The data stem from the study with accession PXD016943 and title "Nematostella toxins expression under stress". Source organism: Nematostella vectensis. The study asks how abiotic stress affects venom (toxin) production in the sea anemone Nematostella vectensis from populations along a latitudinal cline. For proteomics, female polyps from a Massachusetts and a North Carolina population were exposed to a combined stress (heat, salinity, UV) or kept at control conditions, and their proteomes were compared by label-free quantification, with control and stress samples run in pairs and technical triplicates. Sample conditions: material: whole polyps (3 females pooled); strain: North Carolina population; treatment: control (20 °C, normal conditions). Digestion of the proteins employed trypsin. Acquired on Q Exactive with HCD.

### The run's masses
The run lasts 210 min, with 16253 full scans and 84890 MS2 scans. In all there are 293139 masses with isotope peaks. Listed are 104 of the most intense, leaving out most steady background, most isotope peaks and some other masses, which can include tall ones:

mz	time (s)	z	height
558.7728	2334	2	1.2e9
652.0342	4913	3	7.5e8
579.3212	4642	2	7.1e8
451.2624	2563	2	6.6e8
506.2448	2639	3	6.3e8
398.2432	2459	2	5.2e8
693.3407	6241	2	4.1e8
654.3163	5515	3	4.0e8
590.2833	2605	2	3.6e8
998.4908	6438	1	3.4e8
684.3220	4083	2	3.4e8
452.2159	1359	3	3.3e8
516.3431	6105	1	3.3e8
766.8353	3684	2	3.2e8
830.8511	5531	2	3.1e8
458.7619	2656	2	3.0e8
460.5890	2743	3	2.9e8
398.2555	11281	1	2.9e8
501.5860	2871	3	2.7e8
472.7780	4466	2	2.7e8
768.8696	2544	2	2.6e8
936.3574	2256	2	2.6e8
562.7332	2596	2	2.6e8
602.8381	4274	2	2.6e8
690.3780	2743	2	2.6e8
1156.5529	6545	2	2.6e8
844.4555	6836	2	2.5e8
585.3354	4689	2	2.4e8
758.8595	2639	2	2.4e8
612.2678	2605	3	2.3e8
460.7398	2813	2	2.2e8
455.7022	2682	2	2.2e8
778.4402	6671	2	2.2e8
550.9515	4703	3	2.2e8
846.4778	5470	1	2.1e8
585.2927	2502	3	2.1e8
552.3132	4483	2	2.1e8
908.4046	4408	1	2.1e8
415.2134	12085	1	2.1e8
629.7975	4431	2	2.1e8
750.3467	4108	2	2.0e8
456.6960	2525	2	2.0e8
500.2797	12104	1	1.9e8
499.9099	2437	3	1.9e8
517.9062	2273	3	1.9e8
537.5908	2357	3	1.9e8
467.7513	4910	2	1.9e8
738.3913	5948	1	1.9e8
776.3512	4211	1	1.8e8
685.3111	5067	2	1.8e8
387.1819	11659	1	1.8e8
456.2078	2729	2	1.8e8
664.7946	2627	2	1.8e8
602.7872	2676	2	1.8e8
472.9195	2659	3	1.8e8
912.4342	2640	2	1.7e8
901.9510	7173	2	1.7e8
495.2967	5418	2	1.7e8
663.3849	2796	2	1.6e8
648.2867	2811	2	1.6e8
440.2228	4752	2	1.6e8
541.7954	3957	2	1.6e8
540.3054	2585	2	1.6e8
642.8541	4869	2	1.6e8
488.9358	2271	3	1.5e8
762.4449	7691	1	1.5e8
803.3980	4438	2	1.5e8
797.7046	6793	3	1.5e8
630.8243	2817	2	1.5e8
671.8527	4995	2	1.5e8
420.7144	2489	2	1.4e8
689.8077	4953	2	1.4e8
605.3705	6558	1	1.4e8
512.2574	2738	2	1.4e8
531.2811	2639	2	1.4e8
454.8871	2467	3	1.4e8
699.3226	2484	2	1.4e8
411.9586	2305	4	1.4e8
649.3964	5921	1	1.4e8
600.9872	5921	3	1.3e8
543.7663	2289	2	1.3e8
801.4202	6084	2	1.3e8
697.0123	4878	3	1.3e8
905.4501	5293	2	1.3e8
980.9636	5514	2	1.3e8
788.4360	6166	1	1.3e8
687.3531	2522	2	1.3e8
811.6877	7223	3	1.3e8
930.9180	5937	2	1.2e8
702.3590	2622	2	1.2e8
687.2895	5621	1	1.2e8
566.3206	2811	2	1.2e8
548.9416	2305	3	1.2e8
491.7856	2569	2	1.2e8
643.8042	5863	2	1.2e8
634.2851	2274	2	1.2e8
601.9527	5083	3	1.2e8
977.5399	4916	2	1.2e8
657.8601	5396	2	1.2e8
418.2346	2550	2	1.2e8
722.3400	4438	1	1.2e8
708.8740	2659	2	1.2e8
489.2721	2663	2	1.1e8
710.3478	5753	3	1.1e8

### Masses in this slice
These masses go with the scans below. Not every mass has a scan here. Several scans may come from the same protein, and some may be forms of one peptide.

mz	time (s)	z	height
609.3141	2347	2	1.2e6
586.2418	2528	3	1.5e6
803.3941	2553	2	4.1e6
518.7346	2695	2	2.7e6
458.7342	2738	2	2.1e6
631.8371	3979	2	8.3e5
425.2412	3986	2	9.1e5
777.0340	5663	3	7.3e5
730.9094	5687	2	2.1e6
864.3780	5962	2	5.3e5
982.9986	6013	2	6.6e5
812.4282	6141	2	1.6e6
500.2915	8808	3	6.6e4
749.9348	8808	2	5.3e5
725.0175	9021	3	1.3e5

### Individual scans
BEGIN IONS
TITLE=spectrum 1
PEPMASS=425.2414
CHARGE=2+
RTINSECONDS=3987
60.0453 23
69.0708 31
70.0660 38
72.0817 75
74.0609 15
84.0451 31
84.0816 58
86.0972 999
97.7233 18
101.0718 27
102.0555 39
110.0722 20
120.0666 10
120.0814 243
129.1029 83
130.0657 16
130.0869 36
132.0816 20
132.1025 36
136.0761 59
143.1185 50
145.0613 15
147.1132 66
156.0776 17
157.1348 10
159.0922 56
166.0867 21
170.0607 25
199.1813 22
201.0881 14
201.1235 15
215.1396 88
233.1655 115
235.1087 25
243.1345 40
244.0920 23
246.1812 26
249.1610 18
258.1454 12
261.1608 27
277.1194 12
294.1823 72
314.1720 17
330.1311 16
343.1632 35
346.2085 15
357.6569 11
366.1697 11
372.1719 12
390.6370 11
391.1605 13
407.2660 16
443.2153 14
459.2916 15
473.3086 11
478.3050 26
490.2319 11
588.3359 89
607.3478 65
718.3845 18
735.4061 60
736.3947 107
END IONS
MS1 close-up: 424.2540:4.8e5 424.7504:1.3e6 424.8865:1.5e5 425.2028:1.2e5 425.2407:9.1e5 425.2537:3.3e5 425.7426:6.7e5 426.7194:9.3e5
Suggested sequence: IEEALFK
How sure: almost certain
Protein: Serine/threonine protein phosphatase 2A regulatory subunit (NEMVEDRAFT_v1g159439, A7RJB0)
Peak annotations: imm. E-H2O at 84.0451; imm. K-NH3 at 84.0816; imm. L/I at 86.0972; imm. E at 102.0555; imm. F at 120.0814; y1-H2O at 129.1029; y1-NH3 at 130.0869; y1 at 147.1132; internal EA at 201.0881; a2 at 215.1396; internal LF-CO at 233.1655; b2 at 243.1345; internal LF at 261.1608; y2 at 294.1823; internal EAL at 314.1720; internal EEA at 330.1311; y3 at 407.2660; b4 at 443.2153; y4 at 478.3050; y5 at 607.3478; y6-H2O at 718.3845; y6 at 736.3947

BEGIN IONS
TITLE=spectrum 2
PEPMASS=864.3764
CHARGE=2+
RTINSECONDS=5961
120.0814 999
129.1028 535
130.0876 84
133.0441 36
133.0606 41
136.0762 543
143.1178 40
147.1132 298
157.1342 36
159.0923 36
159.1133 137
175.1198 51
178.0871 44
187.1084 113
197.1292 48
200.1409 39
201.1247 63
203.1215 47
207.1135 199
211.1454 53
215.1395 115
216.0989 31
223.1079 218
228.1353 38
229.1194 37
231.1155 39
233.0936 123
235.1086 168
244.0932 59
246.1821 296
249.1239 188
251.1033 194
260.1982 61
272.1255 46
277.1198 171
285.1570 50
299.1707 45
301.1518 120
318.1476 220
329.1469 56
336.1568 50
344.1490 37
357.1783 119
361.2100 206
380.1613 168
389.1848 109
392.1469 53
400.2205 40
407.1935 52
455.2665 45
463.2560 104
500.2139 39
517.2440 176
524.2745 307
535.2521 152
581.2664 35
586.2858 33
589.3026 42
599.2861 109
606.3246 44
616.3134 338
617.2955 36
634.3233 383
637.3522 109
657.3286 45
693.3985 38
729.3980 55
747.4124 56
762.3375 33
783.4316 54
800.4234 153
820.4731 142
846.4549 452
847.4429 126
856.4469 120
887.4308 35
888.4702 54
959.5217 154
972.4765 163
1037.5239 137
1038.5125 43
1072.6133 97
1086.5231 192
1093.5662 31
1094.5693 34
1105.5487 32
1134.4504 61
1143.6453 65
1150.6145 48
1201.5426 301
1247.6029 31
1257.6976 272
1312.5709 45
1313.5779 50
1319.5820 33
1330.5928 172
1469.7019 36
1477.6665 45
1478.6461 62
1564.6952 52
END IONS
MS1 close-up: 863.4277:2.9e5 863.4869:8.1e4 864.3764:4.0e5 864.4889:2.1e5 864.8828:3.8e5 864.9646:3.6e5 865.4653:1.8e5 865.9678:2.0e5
Suggested sequence: YSFEDNGDYIYDVK
How sure: highly likely
Protein: Cytoplasmic dynein 1 intermediate chain 2 (NEMVEDRAFT_v1g158934, A7RI29)
Peak annotations: imm. F at 120.0814; y1-H2O at 129.1028; y1-NH3 at 130.0876; imm. Y at 136.0762; y1 at 147.1132; internal SF-CO at 207.1135; a2 at 223.1079; b2-H2O at 233.0936; internal SF at 235.1086; y2 at 246.1821; internal FE-CO at 249.1239; b2 at 251.1033; internal FE at 277.1198; y3 at 361.2100; b3-H2O at 380.1613; internal FED at 392.1469; y4 at 524.2745; y9-NH3++ at 535.2521; y5 at 637.3522; y6 at 800.4234; y8 at 972.4765; y9 at 1086.5231; y10 at 1201.5426; y11-H2O at 1312.5709; y11-NH3 at 1313.5779; y11 at 1330.5928; y12 at 1477.6665; y13 at 1564.6952

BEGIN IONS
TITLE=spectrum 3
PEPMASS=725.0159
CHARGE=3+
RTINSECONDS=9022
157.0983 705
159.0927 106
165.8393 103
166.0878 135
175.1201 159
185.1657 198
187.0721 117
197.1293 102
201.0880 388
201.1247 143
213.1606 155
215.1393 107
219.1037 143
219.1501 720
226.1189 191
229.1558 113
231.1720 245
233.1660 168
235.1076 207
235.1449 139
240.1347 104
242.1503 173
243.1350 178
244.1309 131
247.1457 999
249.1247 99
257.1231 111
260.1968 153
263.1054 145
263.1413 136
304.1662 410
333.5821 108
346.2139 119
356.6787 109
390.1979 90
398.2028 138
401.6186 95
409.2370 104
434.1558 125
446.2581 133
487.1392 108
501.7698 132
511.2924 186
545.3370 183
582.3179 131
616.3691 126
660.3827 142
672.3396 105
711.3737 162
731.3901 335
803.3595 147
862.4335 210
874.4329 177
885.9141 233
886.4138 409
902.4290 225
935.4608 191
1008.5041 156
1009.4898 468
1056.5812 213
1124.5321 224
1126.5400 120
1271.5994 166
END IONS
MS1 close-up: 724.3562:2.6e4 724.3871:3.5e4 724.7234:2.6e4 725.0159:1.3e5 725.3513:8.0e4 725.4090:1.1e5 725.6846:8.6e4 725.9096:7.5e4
Suggested sequence: LQQC[+57.0215]C[+57.0215]IVFDFMDAVGELK
How sure: almost certain
Protein: Serine/threonine protein phosphatase 2A regulatory subunit (NEMVEDRAFT_v1g159439, A7RJB0)
Peak annotations: b2 at 242.1503; y2 at 260.1968; internal C[+57.0215]C[+57.0215]I at 434.1558; y4 at 446.2581; y5 at 545.3370; y6 at 616.3691; y7 at 731.3901; b6 at 803.3595; y8 at 862.4335; a7 at 874.4329; b7 at 902.4290; y9 at 1009.4898; y10 at 1124.5321; y11 at 1271.5994

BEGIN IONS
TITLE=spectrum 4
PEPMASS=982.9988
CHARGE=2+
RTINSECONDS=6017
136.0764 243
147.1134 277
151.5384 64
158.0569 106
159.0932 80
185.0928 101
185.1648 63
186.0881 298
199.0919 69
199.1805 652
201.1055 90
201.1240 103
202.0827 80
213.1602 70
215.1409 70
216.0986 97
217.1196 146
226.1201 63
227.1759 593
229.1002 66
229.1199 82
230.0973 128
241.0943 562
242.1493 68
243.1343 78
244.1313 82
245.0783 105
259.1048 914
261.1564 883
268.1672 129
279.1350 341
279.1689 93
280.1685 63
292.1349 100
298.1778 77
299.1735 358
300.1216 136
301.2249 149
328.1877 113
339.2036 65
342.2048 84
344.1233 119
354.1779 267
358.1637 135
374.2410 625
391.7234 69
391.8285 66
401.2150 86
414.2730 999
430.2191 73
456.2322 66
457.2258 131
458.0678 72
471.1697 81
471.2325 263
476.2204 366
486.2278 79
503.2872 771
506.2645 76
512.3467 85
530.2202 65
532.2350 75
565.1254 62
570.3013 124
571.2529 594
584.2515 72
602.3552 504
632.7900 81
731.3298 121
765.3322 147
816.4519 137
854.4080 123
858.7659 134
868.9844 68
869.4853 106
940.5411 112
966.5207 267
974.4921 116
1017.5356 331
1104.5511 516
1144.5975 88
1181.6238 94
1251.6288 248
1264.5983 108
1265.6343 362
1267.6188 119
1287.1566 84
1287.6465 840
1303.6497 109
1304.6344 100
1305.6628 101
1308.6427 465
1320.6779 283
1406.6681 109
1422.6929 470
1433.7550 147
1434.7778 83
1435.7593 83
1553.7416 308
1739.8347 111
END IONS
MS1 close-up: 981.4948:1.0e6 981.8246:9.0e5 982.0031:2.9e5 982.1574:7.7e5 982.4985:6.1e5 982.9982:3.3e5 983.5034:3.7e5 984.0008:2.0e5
Suggested sequence: ILGQMNGFSSNDVVEINK
How sure: almost certain
Protein: Metalloendopeptidase (NEMVEDRAFT_v1g120666, A7SJI3)
Peak annotations: y1 at 147.1134; a2 at 199.1805; b2 at 227.1759; y2-NH3 at 244.1313; y2 at 261.1564; internal LGQ at 299.1735; internal VVE at 328.1877; internal VEI at 342.2048; y3 at 374.2410; y4 at 503.2872; y5 at 602.3552; y7 at 816.4519; precursor-NH3++ at 974.4921; y9 at 1017.5356; y10 at 1104.5511; y11 at 1251.6288; y12 at 1308.6427; y13 at 1422.6929; y14 at 1553.7416

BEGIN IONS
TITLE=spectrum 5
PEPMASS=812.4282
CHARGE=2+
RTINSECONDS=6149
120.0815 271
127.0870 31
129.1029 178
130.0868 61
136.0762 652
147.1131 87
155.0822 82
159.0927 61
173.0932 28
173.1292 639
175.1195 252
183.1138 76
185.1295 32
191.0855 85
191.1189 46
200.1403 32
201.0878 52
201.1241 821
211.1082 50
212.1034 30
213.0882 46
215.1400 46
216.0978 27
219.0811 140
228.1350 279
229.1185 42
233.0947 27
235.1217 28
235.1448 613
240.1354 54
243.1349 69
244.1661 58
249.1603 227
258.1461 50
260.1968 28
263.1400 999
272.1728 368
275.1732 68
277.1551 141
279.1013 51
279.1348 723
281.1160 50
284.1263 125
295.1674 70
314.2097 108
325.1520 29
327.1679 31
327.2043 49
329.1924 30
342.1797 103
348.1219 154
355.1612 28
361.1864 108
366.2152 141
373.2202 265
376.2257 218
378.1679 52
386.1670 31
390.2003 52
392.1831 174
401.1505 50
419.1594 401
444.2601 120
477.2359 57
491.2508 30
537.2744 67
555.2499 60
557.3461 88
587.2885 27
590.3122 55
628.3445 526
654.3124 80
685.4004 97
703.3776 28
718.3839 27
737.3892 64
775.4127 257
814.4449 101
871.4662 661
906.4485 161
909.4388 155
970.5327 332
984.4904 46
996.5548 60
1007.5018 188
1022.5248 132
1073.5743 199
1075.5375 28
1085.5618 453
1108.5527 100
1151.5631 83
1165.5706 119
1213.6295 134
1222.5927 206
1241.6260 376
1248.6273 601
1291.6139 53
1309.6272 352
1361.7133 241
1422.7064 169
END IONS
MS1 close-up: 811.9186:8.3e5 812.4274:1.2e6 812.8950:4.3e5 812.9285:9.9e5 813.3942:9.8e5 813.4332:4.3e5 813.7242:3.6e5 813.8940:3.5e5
Suggested sequence: VYIYDVGEQLATPR
How sure: almost certain
Protein: Cytoplasmic dynein 1 intermediate chain 2 (NEMVEDRAFT_v1g158934, A7RI29)
Peak annotations: imm. Y at 136.0762; y1 at 175.1195; a2 at 235.1448; b2 at 263.1400; y2 at 272.1728; y3 at 373.2202; b3 at 376.2257; internal YDV at 378.1679; internal IYD at 392.1831; y4 at 444.2601; internal IYDV at 491.2508; internal YIYD at 555.2499; y5 at 557.3461; b5 at 654.3124; y6 at 685.4004; y7 at 814.4449; y8 at 871.4662; y9 at 970.5327; y10 at 1085.5618; y11 at 1248.6273; y12 at 1361.7133

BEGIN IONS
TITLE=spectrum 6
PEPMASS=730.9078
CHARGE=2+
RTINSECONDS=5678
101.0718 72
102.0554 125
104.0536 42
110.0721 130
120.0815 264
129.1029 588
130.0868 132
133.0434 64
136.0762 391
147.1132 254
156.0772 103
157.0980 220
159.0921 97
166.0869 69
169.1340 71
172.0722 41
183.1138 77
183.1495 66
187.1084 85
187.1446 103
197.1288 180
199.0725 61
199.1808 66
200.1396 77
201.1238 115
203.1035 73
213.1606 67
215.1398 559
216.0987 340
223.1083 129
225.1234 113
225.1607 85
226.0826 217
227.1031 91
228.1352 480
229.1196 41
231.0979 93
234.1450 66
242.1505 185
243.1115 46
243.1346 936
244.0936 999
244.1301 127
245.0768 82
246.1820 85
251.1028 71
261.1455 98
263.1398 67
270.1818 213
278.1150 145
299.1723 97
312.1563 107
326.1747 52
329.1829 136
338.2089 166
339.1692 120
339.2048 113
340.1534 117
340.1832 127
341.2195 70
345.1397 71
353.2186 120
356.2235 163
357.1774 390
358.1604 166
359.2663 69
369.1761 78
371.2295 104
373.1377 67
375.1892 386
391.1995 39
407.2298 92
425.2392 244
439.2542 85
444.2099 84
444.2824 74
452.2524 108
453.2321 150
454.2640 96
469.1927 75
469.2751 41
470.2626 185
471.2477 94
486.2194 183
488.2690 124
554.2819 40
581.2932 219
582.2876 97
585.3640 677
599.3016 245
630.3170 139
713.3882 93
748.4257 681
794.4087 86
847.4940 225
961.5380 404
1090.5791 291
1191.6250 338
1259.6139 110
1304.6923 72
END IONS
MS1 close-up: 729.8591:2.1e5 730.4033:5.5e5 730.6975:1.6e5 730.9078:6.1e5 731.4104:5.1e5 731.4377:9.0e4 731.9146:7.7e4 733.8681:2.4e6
Suggested sequence: GVLTENVYPEIVK
How sure: almost certain
Protein: Serine/threonine protein phosphatase 2A regulatory subunit (NEMVEDRAFT_v1g159439, A7RJB0)
Peak annotations: imm. E at 102.0554; a2 at 129.1029; y1-NH3 at 130.0868; imm. Y at 136.0762; y1 at 147.1132; b2 at 157.0980; y2 at 246.1820; b3 at 270.1818; internal TEN at 345.1397; b4-H2O at 353.2186; y3 at 359.2663; b4 at 371.2295; internal PEIV at 439.2542; internal TENV at 444.2099; y5 at 585.3640; b7 at 713.3882; y6 at 748.4257; y7 at 847.4940; y8 at 961.5380; y9 at 1090.5791; y10 at 1191.6250

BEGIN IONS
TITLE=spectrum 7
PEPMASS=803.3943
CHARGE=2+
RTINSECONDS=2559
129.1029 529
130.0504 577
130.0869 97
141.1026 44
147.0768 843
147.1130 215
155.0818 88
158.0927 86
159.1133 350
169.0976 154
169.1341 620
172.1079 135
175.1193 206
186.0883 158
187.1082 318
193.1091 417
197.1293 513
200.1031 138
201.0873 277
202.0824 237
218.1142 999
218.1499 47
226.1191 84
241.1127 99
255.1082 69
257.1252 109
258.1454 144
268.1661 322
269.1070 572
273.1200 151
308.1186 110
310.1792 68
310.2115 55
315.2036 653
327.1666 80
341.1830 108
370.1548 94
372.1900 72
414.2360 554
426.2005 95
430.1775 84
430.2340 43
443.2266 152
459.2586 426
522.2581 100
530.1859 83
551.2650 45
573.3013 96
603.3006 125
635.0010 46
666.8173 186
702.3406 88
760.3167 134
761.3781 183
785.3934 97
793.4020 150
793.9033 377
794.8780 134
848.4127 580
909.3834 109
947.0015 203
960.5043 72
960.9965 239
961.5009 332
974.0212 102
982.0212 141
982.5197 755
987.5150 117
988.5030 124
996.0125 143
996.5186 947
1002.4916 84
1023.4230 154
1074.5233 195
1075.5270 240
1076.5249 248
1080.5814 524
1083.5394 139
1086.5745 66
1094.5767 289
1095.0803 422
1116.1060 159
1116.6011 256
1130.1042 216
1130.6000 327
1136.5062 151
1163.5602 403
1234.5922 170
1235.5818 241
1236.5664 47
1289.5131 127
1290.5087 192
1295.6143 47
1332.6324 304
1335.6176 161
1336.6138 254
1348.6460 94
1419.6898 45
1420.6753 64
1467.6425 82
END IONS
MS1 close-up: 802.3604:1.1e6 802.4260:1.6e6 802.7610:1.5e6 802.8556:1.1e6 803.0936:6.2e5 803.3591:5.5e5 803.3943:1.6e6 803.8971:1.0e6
Suggested sequence: SVANASDISSTNPGGTK
How sure: almost certain
Protein: Serine/threonine protein phosphatase 2A regulatory subunit (NEMVEDRAFT_v1g159439, A7RJB0)
Peak annotations: y1-H2O at 129.1029; y1-NH3 at 130.0869; y1 at 147.1130; a2 at 159.1133; b2-H2O at 169.0976; b2 at 187.1082; b3 at 258.1454; b4 at 372.1900; b5-NH3 at 426.2005; b5 at 443.2266; y5 at 459.2586; y6 at 573.3013; y8 at 761.3781; precursor-NH3++ at 794.8780; y9 at 848.4127; y10 at 961.5009; y11 at 1076.5249; y12 at 1163.5602; y13 at 1234.5922; y14 at 1348.6460; y15 at 1419.6898

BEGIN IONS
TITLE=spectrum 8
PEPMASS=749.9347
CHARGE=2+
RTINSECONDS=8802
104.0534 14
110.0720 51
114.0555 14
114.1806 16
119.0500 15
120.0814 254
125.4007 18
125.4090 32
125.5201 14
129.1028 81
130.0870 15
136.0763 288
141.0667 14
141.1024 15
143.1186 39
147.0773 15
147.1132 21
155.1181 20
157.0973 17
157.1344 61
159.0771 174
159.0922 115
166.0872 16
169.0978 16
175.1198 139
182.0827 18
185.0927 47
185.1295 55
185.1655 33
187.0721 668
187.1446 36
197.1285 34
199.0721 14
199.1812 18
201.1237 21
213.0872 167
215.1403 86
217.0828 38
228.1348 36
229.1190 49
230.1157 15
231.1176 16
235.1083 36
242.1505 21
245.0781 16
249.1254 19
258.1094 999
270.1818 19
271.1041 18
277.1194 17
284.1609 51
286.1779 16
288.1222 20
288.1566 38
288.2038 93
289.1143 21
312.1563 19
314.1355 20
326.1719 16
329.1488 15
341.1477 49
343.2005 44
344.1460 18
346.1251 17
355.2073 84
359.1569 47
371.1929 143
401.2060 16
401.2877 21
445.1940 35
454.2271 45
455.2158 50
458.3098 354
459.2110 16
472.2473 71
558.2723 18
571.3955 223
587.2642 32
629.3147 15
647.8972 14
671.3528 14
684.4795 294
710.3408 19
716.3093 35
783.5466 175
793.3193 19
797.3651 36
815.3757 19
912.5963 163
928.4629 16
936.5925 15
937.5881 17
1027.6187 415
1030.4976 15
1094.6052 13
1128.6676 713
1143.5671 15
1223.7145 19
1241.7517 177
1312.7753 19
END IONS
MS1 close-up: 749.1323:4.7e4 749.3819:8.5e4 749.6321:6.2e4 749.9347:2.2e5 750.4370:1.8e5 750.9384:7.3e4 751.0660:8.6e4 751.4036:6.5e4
Suggested sequence: DAALTDEVILGLLR
How sure: almost certain
Protein: Serine/threonine protein phosphatase 2A regulatory subunit (NEMVEDRAFT_v1g159439, A7RJB0)
Peak annotations: internal AL-CO at 157.1344; a2 at 159.0771; y1 at 175.1198; internal AL at 185.1295; b2 at 187.0721; internal LT-CO at 187.1446; internal LT-H2O at 197.1285; internal TD-H2O at 199.0721; internal EV-CO at 201.1237; internal LT at 215.1403; internal TD at 217.0828; internal EV at 229.1190; a3 at 230.1157; internal DE at 245.0781; b3 at 258.1094; internal ALT at 286.1779; y2 at 288.2038; a4 at 343.2005; internal DEV at 344.1460; internal TDE at 346.1251; b4 at 371.1929; internal ALTD at 401.2060; y3 at 401.2877; internal TDEV at 445.1940; b5-H2O at 454.2271; y4 at 458.3098; internal LTDE at 459.2110; b5 at 472.2473; y5 at 571.3955; b6 at 587.2642; y12-H2O++ at 647.8972; y6 at 684.4795; b7 at 716.3093; y7 at 783.5466; b8-H2O at 797.3651; b8 at 815.3757; y8 at 912.5963; b9 at 928.4629; y9 at 1027.6187; y10 at 1128.6676; y11 at 1241.7517; y12 at 1312.7753

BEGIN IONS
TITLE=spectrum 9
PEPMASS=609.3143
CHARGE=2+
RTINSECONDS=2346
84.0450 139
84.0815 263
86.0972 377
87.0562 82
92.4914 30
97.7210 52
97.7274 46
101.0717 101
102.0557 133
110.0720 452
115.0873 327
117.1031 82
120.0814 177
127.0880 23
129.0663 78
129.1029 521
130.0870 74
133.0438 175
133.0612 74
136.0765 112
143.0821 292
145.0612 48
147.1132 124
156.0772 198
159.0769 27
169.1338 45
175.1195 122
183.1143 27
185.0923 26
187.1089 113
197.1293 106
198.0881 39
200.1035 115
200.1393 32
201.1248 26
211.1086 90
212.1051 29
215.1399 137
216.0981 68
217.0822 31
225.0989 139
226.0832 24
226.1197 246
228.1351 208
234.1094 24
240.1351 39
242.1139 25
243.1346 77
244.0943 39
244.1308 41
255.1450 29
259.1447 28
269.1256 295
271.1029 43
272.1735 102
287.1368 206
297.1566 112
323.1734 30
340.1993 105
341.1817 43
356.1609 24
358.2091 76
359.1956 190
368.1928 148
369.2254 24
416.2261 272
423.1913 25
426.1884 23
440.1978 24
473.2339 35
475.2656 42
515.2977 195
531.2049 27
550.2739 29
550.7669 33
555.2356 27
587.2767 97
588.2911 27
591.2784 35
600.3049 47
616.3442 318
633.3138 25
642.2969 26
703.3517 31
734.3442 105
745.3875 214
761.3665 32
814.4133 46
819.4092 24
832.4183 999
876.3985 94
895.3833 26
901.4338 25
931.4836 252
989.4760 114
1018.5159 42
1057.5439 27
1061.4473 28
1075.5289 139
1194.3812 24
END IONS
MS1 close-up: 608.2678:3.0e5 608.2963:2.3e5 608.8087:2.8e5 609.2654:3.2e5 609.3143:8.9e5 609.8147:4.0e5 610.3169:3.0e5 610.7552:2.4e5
Suggested sequence: AAGSVSETVGSPR
How sure: almost certain
Protein: Cytoplasmic dynein 1 intermediate chain 2 (NEMVEDRAFT_v1g158934, A7RI29)
Peak annotations: imm. E-H2O at 84.0450; imm. E at 102.0557; a2 at 115.0873; b2 at 143.0821; y1 at 175.1195; internal AGS-H2O at 198.0881; b3 at 200.1035; internal AGS at 216.0981; internal GSV-H2O at 226.1197; internal GSP at 242.1139; internal GSV at 244.1308; y2-NH3 at 255.1450; b4-H2O at 269.1256; y2 at 272.1735; b4 at 287.1368; internal VGSP at 341.1817; b5-H2O at 368.1928; y4 at 416.2261; b6 at 473.2339; y5 at 515.2977; precursor-H2O++ at 600.3049; y6 at 616.3442; y7 at 745.3875; y8-H2O at 814.4133; y8 at 832.4183; y9 at 931.4836; y10 at 1018.5159; y11-H2O at 1057.5439; y11 at 1075.5289

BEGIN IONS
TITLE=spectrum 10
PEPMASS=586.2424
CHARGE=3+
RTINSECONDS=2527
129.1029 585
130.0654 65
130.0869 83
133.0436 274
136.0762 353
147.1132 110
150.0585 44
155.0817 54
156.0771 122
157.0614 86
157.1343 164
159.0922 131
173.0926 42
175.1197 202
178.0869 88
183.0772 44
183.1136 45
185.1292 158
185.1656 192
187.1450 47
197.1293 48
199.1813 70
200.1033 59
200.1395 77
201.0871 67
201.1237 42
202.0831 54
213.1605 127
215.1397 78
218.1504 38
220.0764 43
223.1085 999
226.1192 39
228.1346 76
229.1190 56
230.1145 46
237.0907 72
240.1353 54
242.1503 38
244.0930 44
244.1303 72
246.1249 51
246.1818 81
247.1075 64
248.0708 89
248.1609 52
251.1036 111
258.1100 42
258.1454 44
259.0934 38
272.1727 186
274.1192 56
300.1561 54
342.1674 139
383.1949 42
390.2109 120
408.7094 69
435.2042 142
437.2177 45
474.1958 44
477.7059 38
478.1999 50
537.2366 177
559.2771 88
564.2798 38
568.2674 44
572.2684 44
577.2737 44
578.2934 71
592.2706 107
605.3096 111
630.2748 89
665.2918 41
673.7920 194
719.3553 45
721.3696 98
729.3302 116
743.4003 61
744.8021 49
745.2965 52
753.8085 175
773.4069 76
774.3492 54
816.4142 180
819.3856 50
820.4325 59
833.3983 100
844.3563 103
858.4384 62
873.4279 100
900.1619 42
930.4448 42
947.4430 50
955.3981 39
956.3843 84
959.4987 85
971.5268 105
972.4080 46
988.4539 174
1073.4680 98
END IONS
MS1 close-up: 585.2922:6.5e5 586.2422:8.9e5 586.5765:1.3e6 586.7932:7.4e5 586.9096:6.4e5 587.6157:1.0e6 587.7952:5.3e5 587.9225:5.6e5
Suggested sequence: SYC[+57.0215]SWTQDHSDTNR
How sure: almost certain
Protein: Metalloendopeptidase (NEMVEDRAFT_v1g120666, A7SJI3)
Peak annotations: imm. C(cam) at 133.0436; imm. Y at 136.0762; imm. W at 159.0922; y1 at 175.1197; a2 at 223.1085; b2 at 251.1036; y3 at 390.2109; y8-H2O++ at 477.7059; y8-NH3++ at 478.1999; y9++ at 537.2366; y5 at 592.2706; y10++ at 630.2748; y11++ at 673.7920; y6 at 729.3302; y12-H2O++ at 744.8021; y12-NH3++ at 745.2965; y12++ at 753.8085; y7 at 844.3563; y8-NH3 at 955.3981; y8 at 972.4080; y9 at 1073.4680

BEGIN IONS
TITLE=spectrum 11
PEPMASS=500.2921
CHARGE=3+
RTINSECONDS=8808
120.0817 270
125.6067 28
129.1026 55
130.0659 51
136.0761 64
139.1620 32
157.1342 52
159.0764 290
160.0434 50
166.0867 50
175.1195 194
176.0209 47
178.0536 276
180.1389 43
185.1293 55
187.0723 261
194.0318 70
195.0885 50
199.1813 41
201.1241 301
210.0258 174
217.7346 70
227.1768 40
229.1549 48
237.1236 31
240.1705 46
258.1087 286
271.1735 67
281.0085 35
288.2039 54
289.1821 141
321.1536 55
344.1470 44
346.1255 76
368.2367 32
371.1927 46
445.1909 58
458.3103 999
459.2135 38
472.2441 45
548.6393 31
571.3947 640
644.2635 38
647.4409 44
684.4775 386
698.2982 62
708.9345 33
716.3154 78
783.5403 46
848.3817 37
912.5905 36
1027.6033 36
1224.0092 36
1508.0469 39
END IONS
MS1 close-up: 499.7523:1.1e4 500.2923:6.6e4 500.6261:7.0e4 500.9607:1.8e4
Same neutral mass as scan 8, in a different charge state and at about the same time. The peaks in common include scan 8's y1, y2, y4, y5, y6, y7, y8 and y9.
Suggested sequence: DAALTDEVILGLLR
How sure: almost certain
Protein: Serine/threonine protein phosphatase 2A regulatory subunit (NEMVEDRAFT_v1g159439, A7RJB0)
Peak annotations: internal AL-CO at 157.1342; a2 at 159.0764; y1 at 175.1195; internal AL at 185.1293; b2 at 187.0723; internal IL-CO at 199.1813; internal IL at 227.1768; b3 at 258.1087; y2-NH3 at 271.1735; y2 at 288.2039; internal DEV at 344.1470; internal TDE at 346.1255; b4 at 371.1927; internal TDEV at 445.1909; y4 at 458.3103; internal LTDE at 459.2135; b5 at 472.2441; y5 at 571.3947; y6 at 684.4775; b7-H2O at 698.2982; b7 at 716.3154; y7 at 783.5403; y8 at 912.5905; y9 at 1027.6033

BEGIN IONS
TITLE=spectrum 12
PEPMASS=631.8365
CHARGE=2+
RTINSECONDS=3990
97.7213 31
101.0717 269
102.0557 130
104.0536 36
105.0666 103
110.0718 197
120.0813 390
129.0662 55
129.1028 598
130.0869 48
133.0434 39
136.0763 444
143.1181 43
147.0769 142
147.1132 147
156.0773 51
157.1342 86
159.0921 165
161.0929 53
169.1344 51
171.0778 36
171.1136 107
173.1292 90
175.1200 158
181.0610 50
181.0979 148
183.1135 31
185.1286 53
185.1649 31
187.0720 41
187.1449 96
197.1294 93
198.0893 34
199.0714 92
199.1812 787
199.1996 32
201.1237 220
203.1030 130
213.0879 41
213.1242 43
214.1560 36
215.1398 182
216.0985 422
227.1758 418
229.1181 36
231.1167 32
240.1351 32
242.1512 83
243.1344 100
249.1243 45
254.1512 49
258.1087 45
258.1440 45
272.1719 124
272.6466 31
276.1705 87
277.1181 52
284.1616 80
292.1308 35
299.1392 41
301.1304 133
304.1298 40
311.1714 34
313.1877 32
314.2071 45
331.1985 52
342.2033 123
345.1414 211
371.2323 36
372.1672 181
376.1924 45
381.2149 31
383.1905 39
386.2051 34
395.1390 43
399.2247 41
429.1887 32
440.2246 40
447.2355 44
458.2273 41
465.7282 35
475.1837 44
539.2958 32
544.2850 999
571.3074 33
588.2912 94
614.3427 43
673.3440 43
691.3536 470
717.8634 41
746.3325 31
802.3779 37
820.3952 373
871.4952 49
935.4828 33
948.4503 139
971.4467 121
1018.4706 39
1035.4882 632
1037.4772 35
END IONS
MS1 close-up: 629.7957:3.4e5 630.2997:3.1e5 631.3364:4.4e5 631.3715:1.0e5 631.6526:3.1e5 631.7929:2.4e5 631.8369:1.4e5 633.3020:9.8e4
Suggested sequence: LLSQEFPAGSGR picked at isotope +1
How sure: almost certain
Protein: Metalloendopeptidase (NEMVEDRAFT_v1g120666, A7SJI3)
Peak annotations: imm. Q at 101.0717; imm. E at 102.0557; imm. F at 120.0813; y1 at 175.1200; internal AGS-H2O at 198.0893; a2 at 199.1812; internal AGS at 216.0985; b2 at 227.1758; y6++ at 272.6466; b3 at 314.2071; internal SQE at 345.1414; y4 at 376.1924; y5 at 447.2355; internal LSQE at 458.2273; y9-H2O++ at 465.7282; y6 at 544.2850; b5 at 571.3074; y7-H2O at 673.3440; y7 at 691.3536; y8-H2O at 802.3779; y8 at 820.3952; y9 at 948.4503; y10-NH3 at 1018.4706; y10 at 1035.4882

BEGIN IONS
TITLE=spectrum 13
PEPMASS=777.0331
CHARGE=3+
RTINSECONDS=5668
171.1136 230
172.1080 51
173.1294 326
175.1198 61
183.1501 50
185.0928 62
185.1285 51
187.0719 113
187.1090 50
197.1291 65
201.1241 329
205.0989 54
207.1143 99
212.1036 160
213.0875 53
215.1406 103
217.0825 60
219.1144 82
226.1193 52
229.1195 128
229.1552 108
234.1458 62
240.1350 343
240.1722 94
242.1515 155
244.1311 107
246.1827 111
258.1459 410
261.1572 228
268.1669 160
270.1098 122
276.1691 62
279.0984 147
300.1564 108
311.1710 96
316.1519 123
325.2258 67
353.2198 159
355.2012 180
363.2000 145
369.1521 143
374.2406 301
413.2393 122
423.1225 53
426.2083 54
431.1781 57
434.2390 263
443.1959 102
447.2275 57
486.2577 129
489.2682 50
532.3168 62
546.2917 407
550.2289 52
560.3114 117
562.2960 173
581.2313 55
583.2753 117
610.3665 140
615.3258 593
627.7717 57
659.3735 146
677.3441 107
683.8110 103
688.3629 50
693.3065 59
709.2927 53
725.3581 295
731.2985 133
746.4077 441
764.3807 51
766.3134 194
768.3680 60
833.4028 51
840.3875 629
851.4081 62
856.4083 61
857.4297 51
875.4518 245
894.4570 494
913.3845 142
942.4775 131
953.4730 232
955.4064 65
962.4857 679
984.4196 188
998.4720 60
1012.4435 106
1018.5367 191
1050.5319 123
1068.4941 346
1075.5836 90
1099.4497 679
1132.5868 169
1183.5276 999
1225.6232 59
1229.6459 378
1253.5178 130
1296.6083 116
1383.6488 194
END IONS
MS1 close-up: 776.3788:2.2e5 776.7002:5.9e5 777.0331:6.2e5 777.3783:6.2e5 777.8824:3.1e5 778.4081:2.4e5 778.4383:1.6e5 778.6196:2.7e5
Suggested sequence: none found

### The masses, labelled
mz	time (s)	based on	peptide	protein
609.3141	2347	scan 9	AAGSVSETVGSPR	Cytoplasmic dynein 1 intermediate chain 2 (A7RI29)
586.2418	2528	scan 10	SYC[+57.0215]SWTQDHSDTNR	Metalloendopeptidase (A7SJI3)
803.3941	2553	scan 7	SVANASDISSTNPGGTK	Serine/threonine protein phosphatase 2A regulatory subunit (A7RJB0)
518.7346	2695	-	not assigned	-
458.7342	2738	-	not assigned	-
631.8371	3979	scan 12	LLSQEFPAGSGR picked at isotope +1	Metalloendopeptidase (A7SJI3)
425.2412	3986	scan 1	IEEALFK	Serine/threonine protein phosphatase 2A regulatory subunit (A7RJB0)
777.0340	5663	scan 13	not assigned	-
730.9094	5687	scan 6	GVLTENVYPEIVK	Serine/threonine protein phosphatase 2A regulatory subunit (A7RJB0)
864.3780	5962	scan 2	YSFEDNGDYIYDVK	Cytoplasmic dynein 1 intermediate chain 2 (A7RI29)
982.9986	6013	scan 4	ILGQMNGFSSNDVVEINK	Metalloendopeptidase (A7SJI3)
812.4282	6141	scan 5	VYIYDVGEQLATPR	Cytoplasmic dynein 1 intermediate chain 2 (A7RI29)
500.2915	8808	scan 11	DAALTDEVILGLLR	Serine/threonine protein phosphatase 2A regulatory subunit (A7RJB0)
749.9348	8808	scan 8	DAALTDEVILGLLR	Serine/threonine protein phosphatase 2A regulatory subunit (A7RJB0)
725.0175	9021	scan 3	LQQC[+57.0215]C[+57.0215]IVFDFMDAVGELK	Serine/threonine protein phosphatase 2A regulatory subunit (A7RJB0)

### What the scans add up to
- Scans 1, 3, 6, 7, 8 and 11: 5 peptides of Serine/threonine protein phosphatase 2A regulatory subunit (NEMVEDRAFT_v1g159439, A7RJB0). These scans cover residues 79-96, 117-129, 322-335, 368-374 and 506-522 of its 526 residues.
- Scans 2, 5 and 9: 3 peptides of Cytoplasmic dynein 1 intermediate chain 2 (NEMVEDRAFT_v1g158934, A7RI29). These scans cover residues 371-384, 447-460 and 478-490 of its 499 residues.
- Scans 4, 10 and 12: 3 peptides of Metalloendopeptidase (NEMVEDRAFT_v1g120666, A7SJI3). These scans cover residues 114-131, 153-166 and 211-222 of its 314 residues.